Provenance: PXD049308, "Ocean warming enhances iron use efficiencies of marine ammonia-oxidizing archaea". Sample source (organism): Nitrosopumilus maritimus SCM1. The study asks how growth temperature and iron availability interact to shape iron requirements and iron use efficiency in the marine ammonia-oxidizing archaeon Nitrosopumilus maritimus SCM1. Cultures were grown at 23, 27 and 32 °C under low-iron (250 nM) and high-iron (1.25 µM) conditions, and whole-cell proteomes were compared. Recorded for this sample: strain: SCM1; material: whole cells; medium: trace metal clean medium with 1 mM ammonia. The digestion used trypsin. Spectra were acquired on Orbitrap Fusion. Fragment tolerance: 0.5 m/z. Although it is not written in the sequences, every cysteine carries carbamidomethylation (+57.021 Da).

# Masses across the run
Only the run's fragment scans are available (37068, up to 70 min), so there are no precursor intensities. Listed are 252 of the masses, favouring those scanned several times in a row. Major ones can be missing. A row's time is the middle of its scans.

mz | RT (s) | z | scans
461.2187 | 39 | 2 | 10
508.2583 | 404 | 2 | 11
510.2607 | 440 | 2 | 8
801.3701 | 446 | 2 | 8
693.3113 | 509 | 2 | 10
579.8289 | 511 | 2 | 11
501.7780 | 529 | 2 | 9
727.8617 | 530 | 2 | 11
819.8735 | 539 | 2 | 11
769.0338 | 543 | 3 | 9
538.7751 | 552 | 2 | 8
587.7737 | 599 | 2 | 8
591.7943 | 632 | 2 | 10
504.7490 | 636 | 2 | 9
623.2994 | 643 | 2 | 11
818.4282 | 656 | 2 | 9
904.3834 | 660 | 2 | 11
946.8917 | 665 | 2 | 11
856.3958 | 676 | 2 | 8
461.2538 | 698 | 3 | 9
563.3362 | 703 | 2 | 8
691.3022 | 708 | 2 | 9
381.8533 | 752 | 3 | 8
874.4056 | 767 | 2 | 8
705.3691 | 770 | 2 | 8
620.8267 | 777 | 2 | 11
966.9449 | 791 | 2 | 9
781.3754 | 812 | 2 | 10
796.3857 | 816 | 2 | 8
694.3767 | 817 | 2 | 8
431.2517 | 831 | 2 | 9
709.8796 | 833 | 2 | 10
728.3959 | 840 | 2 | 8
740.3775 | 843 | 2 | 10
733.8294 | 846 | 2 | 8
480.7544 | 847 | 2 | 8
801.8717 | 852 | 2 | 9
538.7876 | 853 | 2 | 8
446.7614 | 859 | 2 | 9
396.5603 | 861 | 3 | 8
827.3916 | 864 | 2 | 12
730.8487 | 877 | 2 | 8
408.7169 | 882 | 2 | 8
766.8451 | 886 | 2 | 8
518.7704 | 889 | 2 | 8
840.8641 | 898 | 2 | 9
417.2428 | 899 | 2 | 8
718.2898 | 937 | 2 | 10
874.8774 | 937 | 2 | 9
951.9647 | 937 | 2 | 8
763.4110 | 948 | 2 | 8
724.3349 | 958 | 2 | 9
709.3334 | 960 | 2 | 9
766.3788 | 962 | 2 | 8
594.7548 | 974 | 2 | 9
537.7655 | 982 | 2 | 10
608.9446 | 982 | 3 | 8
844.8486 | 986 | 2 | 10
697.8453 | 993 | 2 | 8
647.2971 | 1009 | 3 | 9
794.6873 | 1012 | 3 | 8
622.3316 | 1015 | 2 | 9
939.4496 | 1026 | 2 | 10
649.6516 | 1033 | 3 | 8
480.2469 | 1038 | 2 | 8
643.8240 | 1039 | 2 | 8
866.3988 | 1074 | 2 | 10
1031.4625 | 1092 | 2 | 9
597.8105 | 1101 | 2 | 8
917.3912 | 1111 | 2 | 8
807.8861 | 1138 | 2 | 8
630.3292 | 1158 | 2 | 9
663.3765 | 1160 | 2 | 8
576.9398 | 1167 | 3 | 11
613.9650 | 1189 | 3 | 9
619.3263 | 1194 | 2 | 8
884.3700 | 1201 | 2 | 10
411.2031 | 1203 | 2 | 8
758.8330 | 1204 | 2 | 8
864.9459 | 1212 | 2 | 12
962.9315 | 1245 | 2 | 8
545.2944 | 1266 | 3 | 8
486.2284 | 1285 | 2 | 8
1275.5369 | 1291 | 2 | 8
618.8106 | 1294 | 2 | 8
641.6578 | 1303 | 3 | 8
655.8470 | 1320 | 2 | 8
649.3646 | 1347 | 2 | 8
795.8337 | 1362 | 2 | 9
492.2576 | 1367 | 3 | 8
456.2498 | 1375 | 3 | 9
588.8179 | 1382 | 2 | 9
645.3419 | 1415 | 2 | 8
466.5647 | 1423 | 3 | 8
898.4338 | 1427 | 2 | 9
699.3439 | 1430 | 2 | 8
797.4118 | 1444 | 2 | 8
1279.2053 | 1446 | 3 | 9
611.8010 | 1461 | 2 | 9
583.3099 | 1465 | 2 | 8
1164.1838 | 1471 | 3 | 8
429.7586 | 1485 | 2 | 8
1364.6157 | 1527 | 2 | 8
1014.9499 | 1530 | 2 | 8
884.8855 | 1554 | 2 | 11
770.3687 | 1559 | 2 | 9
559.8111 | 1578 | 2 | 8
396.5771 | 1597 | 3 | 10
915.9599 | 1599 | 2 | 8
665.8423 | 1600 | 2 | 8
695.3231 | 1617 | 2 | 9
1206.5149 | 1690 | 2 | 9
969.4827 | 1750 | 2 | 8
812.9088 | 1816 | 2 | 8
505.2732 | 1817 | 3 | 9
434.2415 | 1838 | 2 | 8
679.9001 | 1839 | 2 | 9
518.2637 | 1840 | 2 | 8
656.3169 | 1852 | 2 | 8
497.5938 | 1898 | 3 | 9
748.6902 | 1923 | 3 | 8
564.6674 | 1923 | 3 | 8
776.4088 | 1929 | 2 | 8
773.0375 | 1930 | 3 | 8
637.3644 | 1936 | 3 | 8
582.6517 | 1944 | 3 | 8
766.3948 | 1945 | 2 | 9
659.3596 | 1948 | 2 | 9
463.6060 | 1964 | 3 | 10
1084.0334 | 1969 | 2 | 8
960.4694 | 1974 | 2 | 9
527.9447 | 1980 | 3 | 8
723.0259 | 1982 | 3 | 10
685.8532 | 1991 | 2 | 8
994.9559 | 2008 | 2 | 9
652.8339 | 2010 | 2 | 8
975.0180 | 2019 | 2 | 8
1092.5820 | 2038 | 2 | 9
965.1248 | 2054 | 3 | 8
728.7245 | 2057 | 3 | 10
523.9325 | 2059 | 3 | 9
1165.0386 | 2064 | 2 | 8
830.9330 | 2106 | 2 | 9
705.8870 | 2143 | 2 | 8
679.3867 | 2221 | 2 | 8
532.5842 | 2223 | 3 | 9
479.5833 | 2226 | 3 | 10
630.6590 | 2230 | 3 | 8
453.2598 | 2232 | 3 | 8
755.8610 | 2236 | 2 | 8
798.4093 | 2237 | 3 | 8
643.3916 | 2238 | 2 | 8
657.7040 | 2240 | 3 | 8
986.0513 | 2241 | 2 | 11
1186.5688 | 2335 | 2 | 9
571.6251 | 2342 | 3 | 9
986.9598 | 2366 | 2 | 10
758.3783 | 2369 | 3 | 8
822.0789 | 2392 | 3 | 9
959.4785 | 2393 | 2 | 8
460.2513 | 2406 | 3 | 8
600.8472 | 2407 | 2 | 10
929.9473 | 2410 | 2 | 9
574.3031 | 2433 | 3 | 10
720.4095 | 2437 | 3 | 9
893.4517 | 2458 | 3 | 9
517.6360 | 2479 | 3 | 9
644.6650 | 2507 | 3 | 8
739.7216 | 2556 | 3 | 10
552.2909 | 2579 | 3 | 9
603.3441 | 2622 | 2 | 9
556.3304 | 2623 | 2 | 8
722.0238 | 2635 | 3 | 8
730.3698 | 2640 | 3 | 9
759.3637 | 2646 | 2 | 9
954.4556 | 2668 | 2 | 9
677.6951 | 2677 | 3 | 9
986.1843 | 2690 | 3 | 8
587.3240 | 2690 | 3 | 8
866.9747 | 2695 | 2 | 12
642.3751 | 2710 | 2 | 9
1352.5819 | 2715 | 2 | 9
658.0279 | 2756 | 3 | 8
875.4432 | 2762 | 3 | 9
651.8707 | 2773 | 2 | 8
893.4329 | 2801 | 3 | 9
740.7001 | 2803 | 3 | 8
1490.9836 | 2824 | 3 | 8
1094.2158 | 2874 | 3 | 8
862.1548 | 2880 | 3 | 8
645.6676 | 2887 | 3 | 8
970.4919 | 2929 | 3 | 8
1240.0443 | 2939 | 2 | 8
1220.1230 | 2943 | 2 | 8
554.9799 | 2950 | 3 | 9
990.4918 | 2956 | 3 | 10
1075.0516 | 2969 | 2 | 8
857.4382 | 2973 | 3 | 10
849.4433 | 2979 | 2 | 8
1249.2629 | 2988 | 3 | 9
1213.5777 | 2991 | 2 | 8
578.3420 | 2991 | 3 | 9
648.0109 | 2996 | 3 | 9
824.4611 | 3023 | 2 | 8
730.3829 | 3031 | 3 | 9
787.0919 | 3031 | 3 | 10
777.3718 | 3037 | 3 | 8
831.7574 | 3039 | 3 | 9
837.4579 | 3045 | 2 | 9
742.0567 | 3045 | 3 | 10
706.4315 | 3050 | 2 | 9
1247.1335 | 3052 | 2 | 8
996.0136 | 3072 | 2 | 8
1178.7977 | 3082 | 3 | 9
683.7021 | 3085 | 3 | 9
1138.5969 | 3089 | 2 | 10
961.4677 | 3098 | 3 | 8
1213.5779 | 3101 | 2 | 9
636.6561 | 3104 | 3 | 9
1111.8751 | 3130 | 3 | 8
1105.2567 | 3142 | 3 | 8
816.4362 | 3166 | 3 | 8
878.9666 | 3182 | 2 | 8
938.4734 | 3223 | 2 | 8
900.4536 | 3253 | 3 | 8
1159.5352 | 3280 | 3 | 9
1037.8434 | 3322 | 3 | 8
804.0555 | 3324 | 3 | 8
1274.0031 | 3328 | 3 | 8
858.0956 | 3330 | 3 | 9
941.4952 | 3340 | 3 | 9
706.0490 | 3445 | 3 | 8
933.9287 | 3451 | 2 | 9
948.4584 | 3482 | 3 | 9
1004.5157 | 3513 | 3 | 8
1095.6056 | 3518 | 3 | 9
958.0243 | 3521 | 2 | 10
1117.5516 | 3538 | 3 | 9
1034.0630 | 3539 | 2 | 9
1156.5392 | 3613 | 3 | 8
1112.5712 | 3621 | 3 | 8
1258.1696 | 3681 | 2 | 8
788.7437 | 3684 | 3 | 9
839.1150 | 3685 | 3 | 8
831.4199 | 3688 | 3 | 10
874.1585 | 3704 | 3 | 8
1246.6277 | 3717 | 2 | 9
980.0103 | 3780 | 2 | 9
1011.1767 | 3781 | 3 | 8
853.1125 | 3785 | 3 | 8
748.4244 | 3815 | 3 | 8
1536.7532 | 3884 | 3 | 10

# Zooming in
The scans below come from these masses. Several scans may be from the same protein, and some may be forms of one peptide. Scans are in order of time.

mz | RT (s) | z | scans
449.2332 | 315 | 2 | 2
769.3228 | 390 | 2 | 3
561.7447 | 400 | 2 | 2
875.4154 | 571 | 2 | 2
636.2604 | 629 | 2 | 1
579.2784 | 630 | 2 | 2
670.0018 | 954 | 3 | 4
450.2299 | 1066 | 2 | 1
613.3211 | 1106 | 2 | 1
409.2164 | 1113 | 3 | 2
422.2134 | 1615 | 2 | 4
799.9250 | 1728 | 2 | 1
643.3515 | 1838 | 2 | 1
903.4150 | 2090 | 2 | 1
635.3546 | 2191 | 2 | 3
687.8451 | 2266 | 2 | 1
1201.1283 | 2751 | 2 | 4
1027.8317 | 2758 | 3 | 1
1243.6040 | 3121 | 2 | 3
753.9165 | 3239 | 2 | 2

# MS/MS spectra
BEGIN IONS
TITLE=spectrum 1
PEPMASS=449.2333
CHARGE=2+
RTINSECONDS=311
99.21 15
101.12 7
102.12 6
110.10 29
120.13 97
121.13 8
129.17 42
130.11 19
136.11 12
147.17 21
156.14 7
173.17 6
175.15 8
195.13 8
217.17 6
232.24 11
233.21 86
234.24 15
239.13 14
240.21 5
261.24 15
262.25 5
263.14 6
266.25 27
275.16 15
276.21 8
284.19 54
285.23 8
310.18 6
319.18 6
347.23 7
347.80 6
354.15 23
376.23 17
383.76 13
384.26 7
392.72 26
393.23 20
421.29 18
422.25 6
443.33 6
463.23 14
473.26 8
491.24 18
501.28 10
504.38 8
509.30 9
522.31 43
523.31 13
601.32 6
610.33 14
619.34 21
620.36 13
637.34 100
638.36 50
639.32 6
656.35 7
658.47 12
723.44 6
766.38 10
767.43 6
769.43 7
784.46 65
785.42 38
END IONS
What each peak is:
147.17 → y1
284.19 → y2
421.29 → y3
522.31 → y4
637.34 → y5
319.18 → y5^2+
784.46 → y6
392.72 → y6^2+
261.24 → b2
376.23 → b3
129.17 → y1-18
266.25 → y2-18
504.38 → y4-18
619.34 → y5-18
766.38 → y6-18
233.21 → a2
723.44 → a6
110.10 → imm H
120.13 → imm F
422.25 → y3 isotope
523.31 → y4 isotope
638.36 → y5 isotope
785.42 → y6 isotope
Best match: LFDTHHK - high
From: succinate dehydrogenase (Nmar_0261, A9A329)

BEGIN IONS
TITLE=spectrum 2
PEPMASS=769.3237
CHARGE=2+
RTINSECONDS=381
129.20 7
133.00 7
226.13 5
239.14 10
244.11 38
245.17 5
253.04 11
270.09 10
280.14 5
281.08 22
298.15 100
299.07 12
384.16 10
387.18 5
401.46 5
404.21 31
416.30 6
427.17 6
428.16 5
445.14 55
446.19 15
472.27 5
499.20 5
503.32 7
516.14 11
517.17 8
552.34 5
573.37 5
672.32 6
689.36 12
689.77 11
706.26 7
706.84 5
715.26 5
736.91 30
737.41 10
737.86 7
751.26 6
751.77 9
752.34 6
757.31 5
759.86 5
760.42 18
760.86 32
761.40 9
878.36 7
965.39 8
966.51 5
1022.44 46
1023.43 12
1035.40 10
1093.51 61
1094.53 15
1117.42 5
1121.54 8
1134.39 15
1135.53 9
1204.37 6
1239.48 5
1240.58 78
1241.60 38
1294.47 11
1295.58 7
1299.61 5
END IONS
What each peak is:
244.11 → y2
404.21 → y3
503.32 → y4
878.36 → y7
965.39 → y8
1022.44 → y9
1093.51 → y10
1240.58 → y11
689.36 → y12^2+
298.15 → b2
445.14 → b3
516.14 → b4
573.37 → b5
1035.40 → b9
1134.39 → b10
1294.47 → b11
129.20 → y1-18
226.13 → y2-18
387.18 → y3-17
280.14 → b2-18
281.08 → b2-17
427.17 → b3-18
499.20 → b4-17
1117.42 → b10-17
133.00 → a1
270.09 → a2
760.42 → p-18^2+
446.19 → b3 isotope
966.51 → y8 isotope
1023.43 → y9 isotope
1094.53 → y10 isotope
1135.53 → b10 isotope
1241.60 → y11 isotope
1295.58 → b11 isotope
Best match: CHFAGSCSQVCPK - high
From: succinate dehydrogenase (Nmar_0261, A9A329)

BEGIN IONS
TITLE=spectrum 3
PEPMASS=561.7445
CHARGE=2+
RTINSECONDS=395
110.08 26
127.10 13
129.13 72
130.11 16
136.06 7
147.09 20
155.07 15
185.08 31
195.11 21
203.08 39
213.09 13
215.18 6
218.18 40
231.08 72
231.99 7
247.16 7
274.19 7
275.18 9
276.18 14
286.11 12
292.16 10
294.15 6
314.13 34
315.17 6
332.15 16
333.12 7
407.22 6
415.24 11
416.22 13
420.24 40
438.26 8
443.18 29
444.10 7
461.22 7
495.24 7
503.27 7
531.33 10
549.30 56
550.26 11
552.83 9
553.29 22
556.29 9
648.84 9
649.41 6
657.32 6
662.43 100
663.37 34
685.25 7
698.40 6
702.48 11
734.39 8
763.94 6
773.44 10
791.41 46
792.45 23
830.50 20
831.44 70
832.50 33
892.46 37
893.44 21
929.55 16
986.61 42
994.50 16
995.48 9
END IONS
What each peak is:
147.09 → y1
218.18 → y2
420.24 → y4
549.30 → y5
275.18 → y5^2+
662.43 → y6
791.41 → y7
892.46 → y8
231.08 → b2
332.15 → b3
461.22 → b4
129.13 → y1-18
773.44 → y7-18
495.24 → y9-18^2+
213.09 → b2-18
314.13 → b3-18
443.18 → b4-18
556.29 → b5-18
685.25 → b6-18
203.08 → a2
552.83 → p-18^2+
550.26 → y5 isotope
663.37 → y6 isotope
792.45 → y7 isotope
893.44 → y8 isotope
Best match: DDTELESDAK - high
From: succinate dehydrogenase (Nmar_0261, A9A329)

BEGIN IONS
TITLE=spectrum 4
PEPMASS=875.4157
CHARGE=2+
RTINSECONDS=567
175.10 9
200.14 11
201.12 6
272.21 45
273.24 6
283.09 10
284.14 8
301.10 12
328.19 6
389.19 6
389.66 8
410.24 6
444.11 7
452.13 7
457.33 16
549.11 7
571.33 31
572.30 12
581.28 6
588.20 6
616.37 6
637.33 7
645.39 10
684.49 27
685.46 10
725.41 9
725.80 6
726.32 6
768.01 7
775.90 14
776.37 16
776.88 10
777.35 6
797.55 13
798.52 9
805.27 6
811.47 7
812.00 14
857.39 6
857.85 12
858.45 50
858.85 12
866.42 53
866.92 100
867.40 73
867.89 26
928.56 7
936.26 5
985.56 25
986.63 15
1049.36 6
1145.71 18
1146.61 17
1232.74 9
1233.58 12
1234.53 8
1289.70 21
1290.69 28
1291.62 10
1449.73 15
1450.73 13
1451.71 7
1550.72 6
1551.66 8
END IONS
What each peak is:
175.10 → y1
272.21 → y2
457.33 → y4
571.33 → y5
684.49 → y6
797.55 → y7
928.56 → y8
985.56 → y9
1145.71 → y10
1232.74 → y11
1289.70 → y12
645.39 → y12^2+
1449.73 → y13
725.41 → y13^2+
1550.72 → y14
775.90 → y14^2+
811.47 → y15^2+
200.14 → b2
301.10 → b3
283.09 → b3-18
444.11 → b4-17
588.20 → b6-17
805.27 → b8-17
936.26 → b9-17
1049.36 → b10-17
866.42 → p-18^2+
572.30 → y5 isotope
685.46 → y6 isotope
986.63 → y9 isotope
1450.73 → y13 isotope
Best match: QATCGSCGMIINGKPR - high
From: succinate dehydrogenase (Nmar_0261, A9A329)

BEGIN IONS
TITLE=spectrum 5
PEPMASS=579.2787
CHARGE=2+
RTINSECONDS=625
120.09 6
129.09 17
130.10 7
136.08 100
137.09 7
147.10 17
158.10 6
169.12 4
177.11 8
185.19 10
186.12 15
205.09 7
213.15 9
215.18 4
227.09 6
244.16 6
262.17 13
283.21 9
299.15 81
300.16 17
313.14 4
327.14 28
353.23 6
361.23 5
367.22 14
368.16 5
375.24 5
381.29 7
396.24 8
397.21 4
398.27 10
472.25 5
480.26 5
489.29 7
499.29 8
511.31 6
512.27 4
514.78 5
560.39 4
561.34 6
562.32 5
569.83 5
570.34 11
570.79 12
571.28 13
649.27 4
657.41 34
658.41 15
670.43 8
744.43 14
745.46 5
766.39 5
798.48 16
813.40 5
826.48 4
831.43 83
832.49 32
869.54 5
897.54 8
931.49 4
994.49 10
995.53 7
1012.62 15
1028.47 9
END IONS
What each peak is:
147.10 → y1
262.17 → y2
375.24 → y3
489.29 → y4
560.39 → y5
657.41 → y6
744.43 → y7
831.43 → y8
994.49 → y9
327.14 → b2
129.09 → y1-18
244.16 → y2-18
472.25 → y4-17
813.40 → y8-18
396.24 → b3-18
766.39 → b7-17
299.15 → a2
570.34 → p-18^2+
658.41 → y6 isotope
745.46 → y7 isotope
832.49 → y8 isotope
995.53 → y9 isotope
Best match: YYSSPANLDK - high
From: DEAD/DEAH box helicase domain protein (Nmar_0088, A9A127)

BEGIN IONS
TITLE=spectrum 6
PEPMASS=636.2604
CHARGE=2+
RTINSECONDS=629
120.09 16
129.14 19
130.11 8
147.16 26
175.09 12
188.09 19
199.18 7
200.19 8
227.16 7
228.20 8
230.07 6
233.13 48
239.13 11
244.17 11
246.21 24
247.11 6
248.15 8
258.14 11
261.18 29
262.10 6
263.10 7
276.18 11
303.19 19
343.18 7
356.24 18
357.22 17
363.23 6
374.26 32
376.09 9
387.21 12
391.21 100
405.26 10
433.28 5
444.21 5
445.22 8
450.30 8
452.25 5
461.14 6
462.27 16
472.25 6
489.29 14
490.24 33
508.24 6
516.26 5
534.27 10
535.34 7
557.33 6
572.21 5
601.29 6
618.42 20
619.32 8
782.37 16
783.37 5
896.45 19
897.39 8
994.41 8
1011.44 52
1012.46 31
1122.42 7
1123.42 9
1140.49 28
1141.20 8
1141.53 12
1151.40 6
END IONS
What each peak is:
147.16 → y1
276.18 → y2
405.26 → y3
534.27 → y4
782.37 → y6
896.45 → y7
1011.44 → y8
1140.49 → y9
261.18 → b2
376.09 → b3
490.24 → b4
129.14 → y1-18
258.14 → y2-18
387.21 → y3-18
516.26 → y4-18
994.41 → y8-17
1122.42 → y9-18
1123.42 → y9-17
472.25 → b4-18
233.13 → a2
462.27 → a4
120.09 → imm F
783.37 → y6 isotope
897.39 → y7 isotope
1012.46 → y8 isotope
Best match: MEDNFTEEEK - high
From: Cob(II)yrinic acid a,c-diamide reductase (Nmar_1736, A9A2V5)

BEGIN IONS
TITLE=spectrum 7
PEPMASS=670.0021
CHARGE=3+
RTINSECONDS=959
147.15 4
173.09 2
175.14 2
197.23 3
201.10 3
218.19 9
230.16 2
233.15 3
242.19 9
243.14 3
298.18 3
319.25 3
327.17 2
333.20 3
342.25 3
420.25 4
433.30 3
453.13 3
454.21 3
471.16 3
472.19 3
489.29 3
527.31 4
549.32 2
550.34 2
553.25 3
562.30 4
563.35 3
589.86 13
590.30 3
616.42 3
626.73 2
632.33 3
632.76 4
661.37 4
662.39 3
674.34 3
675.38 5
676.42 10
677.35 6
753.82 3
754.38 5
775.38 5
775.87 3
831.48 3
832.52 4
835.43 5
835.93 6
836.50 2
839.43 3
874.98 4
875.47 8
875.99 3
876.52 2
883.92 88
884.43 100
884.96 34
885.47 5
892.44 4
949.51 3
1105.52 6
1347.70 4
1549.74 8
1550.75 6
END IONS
Compared with scan 3, the neutral mass is about 885.51 Da heavier. Recurring here: scan 3's y1, y2, y4, y5 and y8.
What each peak is:
147.15 → y1
218.19 → y2
333.20 → y3
420.25 → y4
549.32 → y5
892.44 → y8
753.82 → y13^2+
835.43 → y14^2+
883.92 → y15^2+
589.86 → y15^3+
242.19 → b2
Best match: IKPYLDRDDTELESDAK - high
From: succinate dehydrogenase (Nmar_0261, A9A329)

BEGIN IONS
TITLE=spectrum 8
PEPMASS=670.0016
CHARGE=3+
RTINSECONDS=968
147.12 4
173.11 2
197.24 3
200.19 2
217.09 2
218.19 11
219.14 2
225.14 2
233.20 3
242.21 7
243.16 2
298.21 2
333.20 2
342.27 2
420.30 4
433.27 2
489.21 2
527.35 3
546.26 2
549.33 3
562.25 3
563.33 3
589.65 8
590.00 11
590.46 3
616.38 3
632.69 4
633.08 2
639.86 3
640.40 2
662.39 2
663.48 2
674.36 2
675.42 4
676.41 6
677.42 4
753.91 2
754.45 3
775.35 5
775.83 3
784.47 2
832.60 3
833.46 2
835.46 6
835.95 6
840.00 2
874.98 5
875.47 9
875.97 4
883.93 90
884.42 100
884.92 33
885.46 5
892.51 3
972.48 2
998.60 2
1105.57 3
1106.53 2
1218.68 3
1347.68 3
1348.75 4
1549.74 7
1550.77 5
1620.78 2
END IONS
The same precursor as scan 7 and at about the same time. Shared peaks include that scan's y3, y4, y5, y8, y13^2+, y14^2+, y15^2+ and y15^3+.
What each peak is:
147.12 → y1
218.19 → y2
333.20 → y3
420.30 → y4
549.33 → y5
662.39 → y6
892.51 → y8
639.86 → y11^2+
753.91 → y13^2+
835.46 → y14^2+
883.93 → y15^2+
590.00 → y15^3+
242.21 → b2
200.19 → y2-18
Best match: IKPYLDRDDTELESDAK - high
From: succinate dehydrogenase (Nmar_0261, A9A329)

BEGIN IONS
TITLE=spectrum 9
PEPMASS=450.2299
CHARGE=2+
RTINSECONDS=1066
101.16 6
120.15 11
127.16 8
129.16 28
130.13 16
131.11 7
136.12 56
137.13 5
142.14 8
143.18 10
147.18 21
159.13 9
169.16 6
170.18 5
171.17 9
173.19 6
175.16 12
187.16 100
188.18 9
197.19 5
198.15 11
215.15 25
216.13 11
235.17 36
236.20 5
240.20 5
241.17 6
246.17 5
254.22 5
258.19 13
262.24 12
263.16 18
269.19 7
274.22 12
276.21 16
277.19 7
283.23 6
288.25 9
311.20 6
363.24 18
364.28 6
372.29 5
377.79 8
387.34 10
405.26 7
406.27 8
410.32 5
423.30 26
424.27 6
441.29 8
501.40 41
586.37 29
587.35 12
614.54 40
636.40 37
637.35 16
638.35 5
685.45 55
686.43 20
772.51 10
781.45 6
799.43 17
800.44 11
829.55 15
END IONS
What each peak is:
147.18 → y1
276.21 → y2
423.30 → y3
586.37 → y4
685.45 → y5
215.15 → b2
129.16 → y1-18
258.19 → y2-18
405.26 → y3-18
406.27 → y3-17
197.19 → b2-18
187.16 → a2
441.29 → p-18^2+
120.15 → imm F
136.12 → imm Y
424.27 → y3 isotope
587.35 → y4 isotope
686.43 → y5 isotope
Best match: DVVYFEK - high
From: Cob(II)yrinic acid a,c-diamide reductase (Nmar_1736, A9A2V5)

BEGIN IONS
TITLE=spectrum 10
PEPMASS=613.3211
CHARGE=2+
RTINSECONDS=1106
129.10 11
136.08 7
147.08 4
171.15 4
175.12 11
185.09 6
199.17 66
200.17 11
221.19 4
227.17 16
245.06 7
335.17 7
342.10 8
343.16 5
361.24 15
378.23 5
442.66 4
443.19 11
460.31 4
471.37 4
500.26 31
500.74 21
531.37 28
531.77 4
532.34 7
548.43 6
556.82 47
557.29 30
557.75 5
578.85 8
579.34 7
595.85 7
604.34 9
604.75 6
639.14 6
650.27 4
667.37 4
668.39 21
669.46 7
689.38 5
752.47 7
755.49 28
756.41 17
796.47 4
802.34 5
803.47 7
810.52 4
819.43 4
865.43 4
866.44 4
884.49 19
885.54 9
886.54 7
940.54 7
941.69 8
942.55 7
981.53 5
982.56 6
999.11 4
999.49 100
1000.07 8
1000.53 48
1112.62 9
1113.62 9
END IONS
What each peak is:
175.12 → y1
361.24 → y2
531.37 → y4
668.39 → y5
755.49 → y6
378.23 → y6^2+
884.49 → y7
999.49 → y8
500.26 → y8^2+
1112.62 → y9
556.82 → y9^2+
227.17 → b2
342.10 → b3
471.37 → b4
752.47 → b7
865.43 → b8
866.44 → y7-18
981.53 → y8-18
982.56 → y8-17
199.17 → a2
667.37 → a6
443.19 → a4 or y7^2+
604.34 → p-18^2+
669.46 → y5 isotope
756.41 → y6 isotope
885.54 → y7 isotope
Best match: IIDESHGIWR - high
From: succinate dehydrogenase (Nmar_0261, A9A329)

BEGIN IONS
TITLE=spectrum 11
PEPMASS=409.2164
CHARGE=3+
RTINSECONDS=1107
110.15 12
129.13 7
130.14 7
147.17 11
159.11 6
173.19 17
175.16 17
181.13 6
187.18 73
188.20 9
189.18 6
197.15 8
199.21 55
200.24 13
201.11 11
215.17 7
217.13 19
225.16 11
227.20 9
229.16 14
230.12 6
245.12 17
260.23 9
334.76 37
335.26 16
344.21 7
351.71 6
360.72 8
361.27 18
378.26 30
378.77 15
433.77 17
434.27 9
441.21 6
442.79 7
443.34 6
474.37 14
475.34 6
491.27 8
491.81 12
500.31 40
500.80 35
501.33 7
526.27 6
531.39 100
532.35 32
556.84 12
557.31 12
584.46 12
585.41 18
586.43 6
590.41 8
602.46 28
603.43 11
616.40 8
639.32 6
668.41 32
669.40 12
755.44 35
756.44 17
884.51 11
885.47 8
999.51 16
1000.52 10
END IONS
The same neutral mass as scan 10, in a different charge state and at about the same time. Recurring here: that scan's y4, y5, y6, y6^2+, y7, y8, y8^2+ and y9^2+.
What each peak is:
175.16 → y1
361.27 → y2
181.13 → y2^2+
474.37 → y3
531.39 → y4
668.41 → y5
334.76 → y5^2+
755.44 → y6
378.26 → y6^2+
884.51 → y7
442.79 → y7^2+
999.51 → y8
500.31 → y8^2+
556.84 → y9^2+
227.20 → b2
526.27 → b9^2+
344.21 → y2-17
491.27 → y8-18^2+
199.21 → a2
110.15 → imm H
159.11 → imm W
475.34 → y3 isotope
532.35 → y4 isotope
669.40 → y5 isotope
756.44 → y6 isotope
885.47 → y7 isotope
1000.52 → y8 isotope
Best match: IIDESHGIWR - high
From: succinate dehydrogenase (Nmar_0261, A9A329)

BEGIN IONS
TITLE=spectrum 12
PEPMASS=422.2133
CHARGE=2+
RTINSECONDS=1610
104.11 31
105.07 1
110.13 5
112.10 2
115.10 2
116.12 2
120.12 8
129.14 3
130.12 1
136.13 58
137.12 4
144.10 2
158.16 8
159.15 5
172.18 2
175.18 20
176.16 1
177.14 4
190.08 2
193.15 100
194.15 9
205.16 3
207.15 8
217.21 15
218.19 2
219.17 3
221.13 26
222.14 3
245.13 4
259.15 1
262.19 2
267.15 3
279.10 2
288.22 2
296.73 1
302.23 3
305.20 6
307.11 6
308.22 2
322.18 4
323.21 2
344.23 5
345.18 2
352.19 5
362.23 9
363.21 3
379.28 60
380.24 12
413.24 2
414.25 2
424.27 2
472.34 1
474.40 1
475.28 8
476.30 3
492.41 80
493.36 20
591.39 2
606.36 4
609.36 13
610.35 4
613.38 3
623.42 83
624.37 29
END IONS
What each peak is:
175.18 → y1
322.18 → y2
379.28 → y3
492.41 → y4
623.42 → y5
221.13 → b2
352.19 → b3
158.16 → y1-17
305.20 → y2-17
362.23 → y3-17
475.28 → y4-17
606.36 → y5-17
193.15 → a2
104.11 → imm M
120.12 → imm F
136.13 → imm Y
380.24 → y3 isotope
476.30 → y4-17 isotope
493.36 → y4 isotope
624.37 → y5 isotope
Best match: GYMLGFR - high
From: succinate dehydrogenase (Nmar_0261, A9A329)

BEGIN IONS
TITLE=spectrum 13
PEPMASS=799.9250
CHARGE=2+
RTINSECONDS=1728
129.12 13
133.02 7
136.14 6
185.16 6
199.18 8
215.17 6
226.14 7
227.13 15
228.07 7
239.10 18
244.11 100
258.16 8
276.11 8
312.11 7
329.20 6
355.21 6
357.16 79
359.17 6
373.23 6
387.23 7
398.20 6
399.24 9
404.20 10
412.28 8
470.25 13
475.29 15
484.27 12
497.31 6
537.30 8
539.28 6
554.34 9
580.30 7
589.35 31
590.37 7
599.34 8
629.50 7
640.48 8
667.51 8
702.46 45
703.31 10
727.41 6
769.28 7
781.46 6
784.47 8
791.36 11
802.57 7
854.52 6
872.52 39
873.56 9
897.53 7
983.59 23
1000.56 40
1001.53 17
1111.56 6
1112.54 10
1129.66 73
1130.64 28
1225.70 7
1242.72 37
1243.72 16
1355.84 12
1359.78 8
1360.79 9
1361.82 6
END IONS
What each peak is:
276.11 → y2
404.20 → y3
475.29 → y4
589.35 → y5
702.46 → y6
872.52 → y8
1000.56 → y9
1129.66 → y10
1242.72 → y11
1355.84 → y12
244.11 → b2
357.16 → b3
470.25 → b4
599.34 → b5
727.41 → b6
897.53 → b8
129.12 → y1-18
258.16 → y2-18
387.23 → y3-17
784.47 → y7-17
854.52 → y8-18
983.59 → y9-17
1111.56 → y10-18
1112.54 → y10-17
1225.70 → y11-17
226.14 → b2-18
227.13 → b2-17
781.46 → b7-17
329.20 → a3
590.37 → y5 isotope
703.31 → y6 isotope
873.56 → y8 isotope
1001.53 → y9 isotope
1130.64 → y10 isotope
1243.72 → y11 isotope
Best match: DQLLEQAVINAQEK - high
From: Outer membrane protein (Nmar_1360, A9A2L7)

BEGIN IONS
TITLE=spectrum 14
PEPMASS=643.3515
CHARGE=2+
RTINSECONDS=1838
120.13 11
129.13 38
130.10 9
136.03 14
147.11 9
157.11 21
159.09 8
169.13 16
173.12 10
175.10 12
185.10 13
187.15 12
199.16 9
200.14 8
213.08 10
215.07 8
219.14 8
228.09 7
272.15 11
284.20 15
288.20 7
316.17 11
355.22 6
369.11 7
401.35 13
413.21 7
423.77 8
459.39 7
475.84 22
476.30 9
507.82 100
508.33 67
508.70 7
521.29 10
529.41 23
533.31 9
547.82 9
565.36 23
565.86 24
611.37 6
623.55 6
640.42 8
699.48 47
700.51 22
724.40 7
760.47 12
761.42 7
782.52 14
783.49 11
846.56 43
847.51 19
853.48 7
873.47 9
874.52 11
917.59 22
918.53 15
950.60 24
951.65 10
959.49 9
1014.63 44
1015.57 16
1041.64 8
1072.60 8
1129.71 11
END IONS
What each peak is:
175.10 → y1
288.20 → y2
401.35 → y3
529.41 → y4
699.48 → y6
846.56 → y7
423.77 → y7^2+
917.59 → y8
459.39 → y8^2+
1014.63 → y9
507.82 → y9^2+
1129.71 → y10
565.36 → y10^2+
157.11 → b2
272.15 → b3
369.11 → b4
129.13 → a2
700.51 → y6 isotope
847.51 → y7 isotope
918.53 → y8 isotope
1015.57 → y9 isotope
Best match: GVDPAM[Oxidation]GIQLLR - high
From: succinate dehydrogenase (Nmar_0261, A9A329)

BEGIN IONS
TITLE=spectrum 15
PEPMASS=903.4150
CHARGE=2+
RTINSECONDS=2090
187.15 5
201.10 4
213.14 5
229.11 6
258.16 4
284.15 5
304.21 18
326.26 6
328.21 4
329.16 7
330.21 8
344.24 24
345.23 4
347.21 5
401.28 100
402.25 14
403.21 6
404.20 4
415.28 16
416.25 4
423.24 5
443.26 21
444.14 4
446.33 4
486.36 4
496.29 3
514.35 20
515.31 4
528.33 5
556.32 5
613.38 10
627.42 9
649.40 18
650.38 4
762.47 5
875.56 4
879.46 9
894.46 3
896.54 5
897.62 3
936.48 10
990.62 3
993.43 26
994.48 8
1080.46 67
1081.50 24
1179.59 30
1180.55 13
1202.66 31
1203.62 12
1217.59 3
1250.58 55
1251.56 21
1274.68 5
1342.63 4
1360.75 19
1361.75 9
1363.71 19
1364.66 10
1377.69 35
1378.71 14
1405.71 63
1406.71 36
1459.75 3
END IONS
What each peak is: nothing assigned
Best match: no confident match

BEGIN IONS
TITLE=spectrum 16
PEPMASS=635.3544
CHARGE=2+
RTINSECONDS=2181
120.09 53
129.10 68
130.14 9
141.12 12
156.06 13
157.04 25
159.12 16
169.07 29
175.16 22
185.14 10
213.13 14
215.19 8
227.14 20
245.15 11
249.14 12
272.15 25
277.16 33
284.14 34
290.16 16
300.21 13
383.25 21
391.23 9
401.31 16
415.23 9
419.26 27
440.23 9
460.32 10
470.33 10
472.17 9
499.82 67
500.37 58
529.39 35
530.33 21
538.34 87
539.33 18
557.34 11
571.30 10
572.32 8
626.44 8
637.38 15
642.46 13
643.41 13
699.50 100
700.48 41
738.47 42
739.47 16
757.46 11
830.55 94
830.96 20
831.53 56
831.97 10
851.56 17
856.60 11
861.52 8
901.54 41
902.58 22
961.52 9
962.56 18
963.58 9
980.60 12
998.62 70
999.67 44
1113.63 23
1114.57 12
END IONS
Against scan 14, the neutral mass is about 15.99 Da lighter. Recurring here: scan 14's b2, b3, y1, y3, y4 and y6. Shifted by that mass, divided by the ion's charge: scan 14's y7 to 830.55, y8 to 901.54, y9 to 998.62, y9^2+ to 499.82, y10 to 1113.63.
What each peak is:
175.16 → y1
401.31 → y3
529.39 → y4
642.46 → y5
699.50 → y6
830.55 → y7
901.54 → y8
998.62 → y9
499.82 → y9^2+
1113.63 → y10
557.34 → y10^2+
157.04 → b2
272.15 → b3
440.23 → b5
571.30 → b6
383.25 → y3-18
129.10 → a2
626.44 → p-18^2+
700.48 → y6 isotope
902.58 → y8 isotope
999.67 → y9 isotope
1114.57 → y10 isotope
Best match: GVDPAMGIQLLR - high
From: succinate dehydrogenase (Nmar_0261, A9A329)

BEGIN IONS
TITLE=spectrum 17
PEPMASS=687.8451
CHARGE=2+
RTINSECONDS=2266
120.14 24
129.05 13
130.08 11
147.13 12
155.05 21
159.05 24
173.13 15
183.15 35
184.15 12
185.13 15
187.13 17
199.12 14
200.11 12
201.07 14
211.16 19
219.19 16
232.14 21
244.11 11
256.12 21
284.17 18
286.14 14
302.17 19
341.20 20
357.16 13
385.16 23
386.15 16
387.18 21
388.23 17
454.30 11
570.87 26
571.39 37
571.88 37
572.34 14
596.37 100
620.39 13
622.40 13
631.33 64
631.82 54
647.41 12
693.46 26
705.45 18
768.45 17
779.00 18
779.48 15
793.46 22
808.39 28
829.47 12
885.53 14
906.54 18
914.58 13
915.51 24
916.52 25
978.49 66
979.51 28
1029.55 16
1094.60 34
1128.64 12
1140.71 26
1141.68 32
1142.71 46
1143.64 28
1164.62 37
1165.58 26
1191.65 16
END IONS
What each peak is:
232.14 → y2
693.46 → y6
808.39 → y7
978.49 → y9
1164.62 → y10
631.33 → y11^2+
211.16 → b2
454.30 → b4
829.47 → b7
183.15 → a2
120.14 → imm F
159.05 → imm W
979.51 → y9 isotope
1165.58 → y10 isotope
Best match: IPWGIDFAQDGR - high
From: Glucose sorbosone dehydrogenase (Nmar_0371, A9A568)

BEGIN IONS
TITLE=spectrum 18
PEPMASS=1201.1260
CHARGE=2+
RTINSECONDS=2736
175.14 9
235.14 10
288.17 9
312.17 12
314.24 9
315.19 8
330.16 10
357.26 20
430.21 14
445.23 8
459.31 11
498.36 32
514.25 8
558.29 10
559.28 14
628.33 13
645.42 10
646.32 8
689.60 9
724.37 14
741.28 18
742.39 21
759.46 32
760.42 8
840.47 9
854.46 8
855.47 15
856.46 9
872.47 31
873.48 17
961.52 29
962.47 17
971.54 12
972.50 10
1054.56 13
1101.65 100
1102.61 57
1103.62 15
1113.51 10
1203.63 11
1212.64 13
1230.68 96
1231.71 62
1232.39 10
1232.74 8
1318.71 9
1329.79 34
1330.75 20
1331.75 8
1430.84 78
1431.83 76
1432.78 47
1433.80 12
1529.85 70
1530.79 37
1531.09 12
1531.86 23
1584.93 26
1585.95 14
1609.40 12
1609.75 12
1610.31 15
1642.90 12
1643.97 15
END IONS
What each peak is:
175.14 → y1
288.17 → y2
498.36 → y4
759.46 → y6
1101.65 → y9
1230.68 → y10
1329.79 → y11
1430.84 → y12
1529.85 → y13
1642.90 → y14
330.16 → b3
558.29 → b5
872.47 → b8
971.54 → b9
1212.64 → y10-18
312.17 → b3-18
741.28 → b7-18
742.39 → b7-17
854.46 → b8-18
855.47 → b8-17
1054.56 → b10-18
628.33 → y5-17 or b6-17
645.42 → y5 or b6
760.42 → y6 isotope
856.46 → b8-17 isotope
1102.61 → y9 isotope
1231.71 → y10 isotope
1330.75 → y11 isotope
1431.83 → y12 isotope
1530.79 → y13 isotope
1643.97 → y14 isotope
Best match: ISELDSNIVTVEPMNNFPIIR - high
From: succinate dehydrogenase (Nmar_0261, A9A329)

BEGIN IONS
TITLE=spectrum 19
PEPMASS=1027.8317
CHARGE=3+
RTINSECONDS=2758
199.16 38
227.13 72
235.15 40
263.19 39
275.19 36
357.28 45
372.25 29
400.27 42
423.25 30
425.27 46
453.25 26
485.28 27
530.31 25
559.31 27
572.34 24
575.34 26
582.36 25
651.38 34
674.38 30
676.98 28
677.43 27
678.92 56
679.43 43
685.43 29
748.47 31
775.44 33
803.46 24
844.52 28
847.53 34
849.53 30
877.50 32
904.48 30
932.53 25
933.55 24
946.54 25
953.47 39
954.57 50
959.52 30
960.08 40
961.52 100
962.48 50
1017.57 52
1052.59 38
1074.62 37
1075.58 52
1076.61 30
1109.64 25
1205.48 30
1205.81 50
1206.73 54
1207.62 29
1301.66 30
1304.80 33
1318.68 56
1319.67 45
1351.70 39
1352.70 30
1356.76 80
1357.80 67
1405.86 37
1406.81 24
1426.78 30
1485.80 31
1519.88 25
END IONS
What each peak is:
275.19 → y3
575.34 → y6
1017.57 → y10
1356.76 → y13
678.92 → y13^2+
1485.80 → y14
677.43 → b6
953.47 → b8
1052.59 → b9
1426.78 → b13
1357.80 → y13 isotope
Best match: FGPDEMLYVTTGDAVEPELSQNLNSVAGK - fairly high
From: Glucose sorbosone dehydrogenase (Nmar_0371, A9A568)

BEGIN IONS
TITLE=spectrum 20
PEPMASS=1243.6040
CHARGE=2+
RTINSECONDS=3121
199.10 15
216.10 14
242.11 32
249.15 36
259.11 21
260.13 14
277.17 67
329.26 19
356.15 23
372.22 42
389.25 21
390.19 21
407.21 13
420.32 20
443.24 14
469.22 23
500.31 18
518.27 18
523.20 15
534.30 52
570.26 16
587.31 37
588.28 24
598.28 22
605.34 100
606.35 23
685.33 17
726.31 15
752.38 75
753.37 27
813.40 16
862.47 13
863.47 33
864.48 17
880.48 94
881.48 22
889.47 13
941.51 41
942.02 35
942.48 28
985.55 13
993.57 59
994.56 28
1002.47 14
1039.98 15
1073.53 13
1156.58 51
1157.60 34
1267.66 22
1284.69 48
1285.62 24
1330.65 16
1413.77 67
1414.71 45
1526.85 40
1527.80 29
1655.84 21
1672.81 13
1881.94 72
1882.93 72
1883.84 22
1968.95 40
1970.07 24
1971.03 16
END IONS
What each peak is:
420.32 → y3
534.30 → y4
752.38 → y6
880.48 → y7
993.57 → y8
1156.58 → y9
1284.69 → y10
1413.77 → y11
1526.85 → y12
1655.84 → y13
1881.94 → y15
941.51 → y15^2+
1968.95 → y16
277.17 → b2
390.19 → b3
518.27 → b4
1073.53 → b9
1330.65 → b11
862.47 → y7-18
863.47 → y7-17
1267.66 → y10-17
259.11 → b2-18
372.22 → b3-18
500.31 → b4-18
685.33 → b6-17
813.40 → b7-18
249.15 → a2
587.31 → b5-18 or y5-18
605.34 → y5 or b5
753.37 → y6 isotope
864.48 → y7-17 isotope
881.48 → y7 isotope
994.56 → y8 isotope
1157.60 → y9 isotope
1285.62 → y10 isotope
1414.71 → y11 isotope
1527.80 → y12 isotope
1882.93 → y15 isotope
1970.07 → y16 isotope
Best match: EFLQSPEELEQYIQFANCIK - high
From: succinate dehydrogenase (Nmar_0261, A9A329)

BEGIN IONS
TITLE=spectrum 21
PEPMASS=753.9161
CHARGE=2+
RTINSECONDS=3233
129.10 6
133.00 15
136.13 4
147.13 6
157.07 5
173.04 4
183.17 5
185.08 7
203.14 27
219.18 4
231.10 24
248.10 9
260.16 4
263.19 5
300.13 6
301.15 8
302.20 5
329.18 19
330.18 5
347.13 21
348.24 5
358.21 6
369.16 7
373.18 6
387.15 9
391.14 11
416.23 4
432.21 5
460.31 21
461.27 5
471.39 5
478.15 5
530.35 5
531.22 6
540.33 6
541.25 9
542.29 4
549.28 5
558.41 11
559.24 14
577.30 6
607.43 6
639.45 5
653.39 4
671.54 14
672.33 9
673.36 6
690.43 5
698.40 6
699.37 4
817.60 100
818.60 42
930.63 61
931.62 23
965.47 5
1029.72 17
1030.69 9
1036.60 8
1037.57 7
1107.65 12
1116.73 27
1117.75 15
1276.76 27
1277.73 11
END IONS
What each peak is:
147.13 → y1
260.16 → y2
460.31 → y4
607.43 → y5
817.60 → y7
930.63 → y8
1029.72 → y9
1116.73 → y10
1276.76 → y11
231.10 → b2
391.14 → b3
478.15 → b4
577.30 → b5
690.43 → b6
129.10 → y1-18
373.18 → b3-18
559.24 → b5-18
203.14 → a2
549.28 → a5
461.27 → y4 isotope
818.60 → y7 isotope
931.62 → y8 isotope
1030.69 → y9 isotope
1117.75 → y10 isotope
1277.73 → y11 isotope
Best match: TECSVIPIFSLLK - fairly high
From: DEAD/DEAH box helicase domain protein (Nmar_0088, A9A127)

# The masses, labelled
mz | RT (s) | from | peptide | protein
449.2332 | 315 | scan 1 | LFDTHHK | succinate dehydrogenase (A9A329)
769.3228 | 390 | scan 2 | CHFAGSCSQVCPK | succinate dehydrogenase (A9A329)
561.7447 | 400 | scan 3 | DDTELESDAK | succinate dehydrogenase (A9A329)
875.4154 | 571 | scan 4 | QATCGSCGMIINGKPR | succinate dehydrogenase (A9A329)
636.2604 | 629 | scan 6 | MEDNFTEEEK | Cob(II)yrinic acid a,c-diamide reductase (A9A2V5)
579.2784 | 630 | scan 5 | YYSSPANLDK | DEAD/DEAH box helicase domain protein (A9A127)
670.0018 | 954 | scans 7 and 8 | IKPYLDRDDTELESDAK | succinate dehydrogenase (A9A329)
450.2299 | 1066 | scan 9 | DVVYFEK | Cob(II)yrinic acid a,c-diamide reductase (A9A2V5)
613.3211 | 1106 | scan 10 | IIDESHGIWR | succinate dehydrogenase (A9A329)
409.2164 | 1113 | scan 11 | IIDESHGIWR | succinate dehydrogenase (A9A329)
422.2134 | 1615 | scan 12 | GYMLGFR | succinate dehydrogenase (A9A329)
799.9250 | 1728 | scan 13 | DQLLEQAVINAQEK | Outer membrane protein (A9A2L7)
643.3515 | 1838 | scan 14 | GVDPAM[Oxidation]GIQLLR | succinate dehydrogenase (A9A329)
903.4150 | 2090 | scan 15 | unknown | -
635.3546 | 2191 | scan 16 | GVDPAMGIQLLR | succinate dehydrogenase (A9A329)
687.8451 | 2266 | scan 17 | IPWGIDFAQDGR | Glucose sorbosone dehydrogenase (A9A568)
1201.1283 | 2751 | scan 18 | ISELDSNIVTVEPMNNFPIIR | succinate dehydrogenase (A9A329)
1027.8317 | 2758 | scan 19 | FGPDEMLYVTTGDAVEPELSQNLNSVAGK | Glucose sorbosone dehydrogenase (A9A568)
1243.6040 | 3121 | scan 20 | EFLQSPEELEQYIQFANCIK | succinate dehydrogenase (A9A329)
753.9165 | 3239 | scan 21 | TECSVIPIFSLLK | DEAD/DEAH box helicase domain protein (A9A127)

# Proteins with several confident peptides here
- Scans 1, 2, 3, 4, 7, 8, 10, 11, 12, 14, 16, 18 and 20: 10 peptides of succinate dehydrogenase (Nmar_0261, A9A329). These scans cover residues 69-84, 91-111, 120-163 and 207-248 of its 249 residues.
- Scans 5 and 21: 2 peptides of DEAD/DEAH box helicase domain protein (Nmar_0088, A9A127). These scans cover residues 54-66 and 761-770 of its 913 residues.
- Scans 6 and 9: 2 peptides of Cob(II)yrinic acid a,c-diamide reductase (Nmar_1736, A9A2V5). These scans cover residues 1-10 and 207-213 of its 236 residues.
- Scans 17 and 19: 2 peptides of Glucose sorbosone dehydrogenase (Nmar_0371, A9A568). These scans cover residues 49-60 and 157-185 of its 410 residues.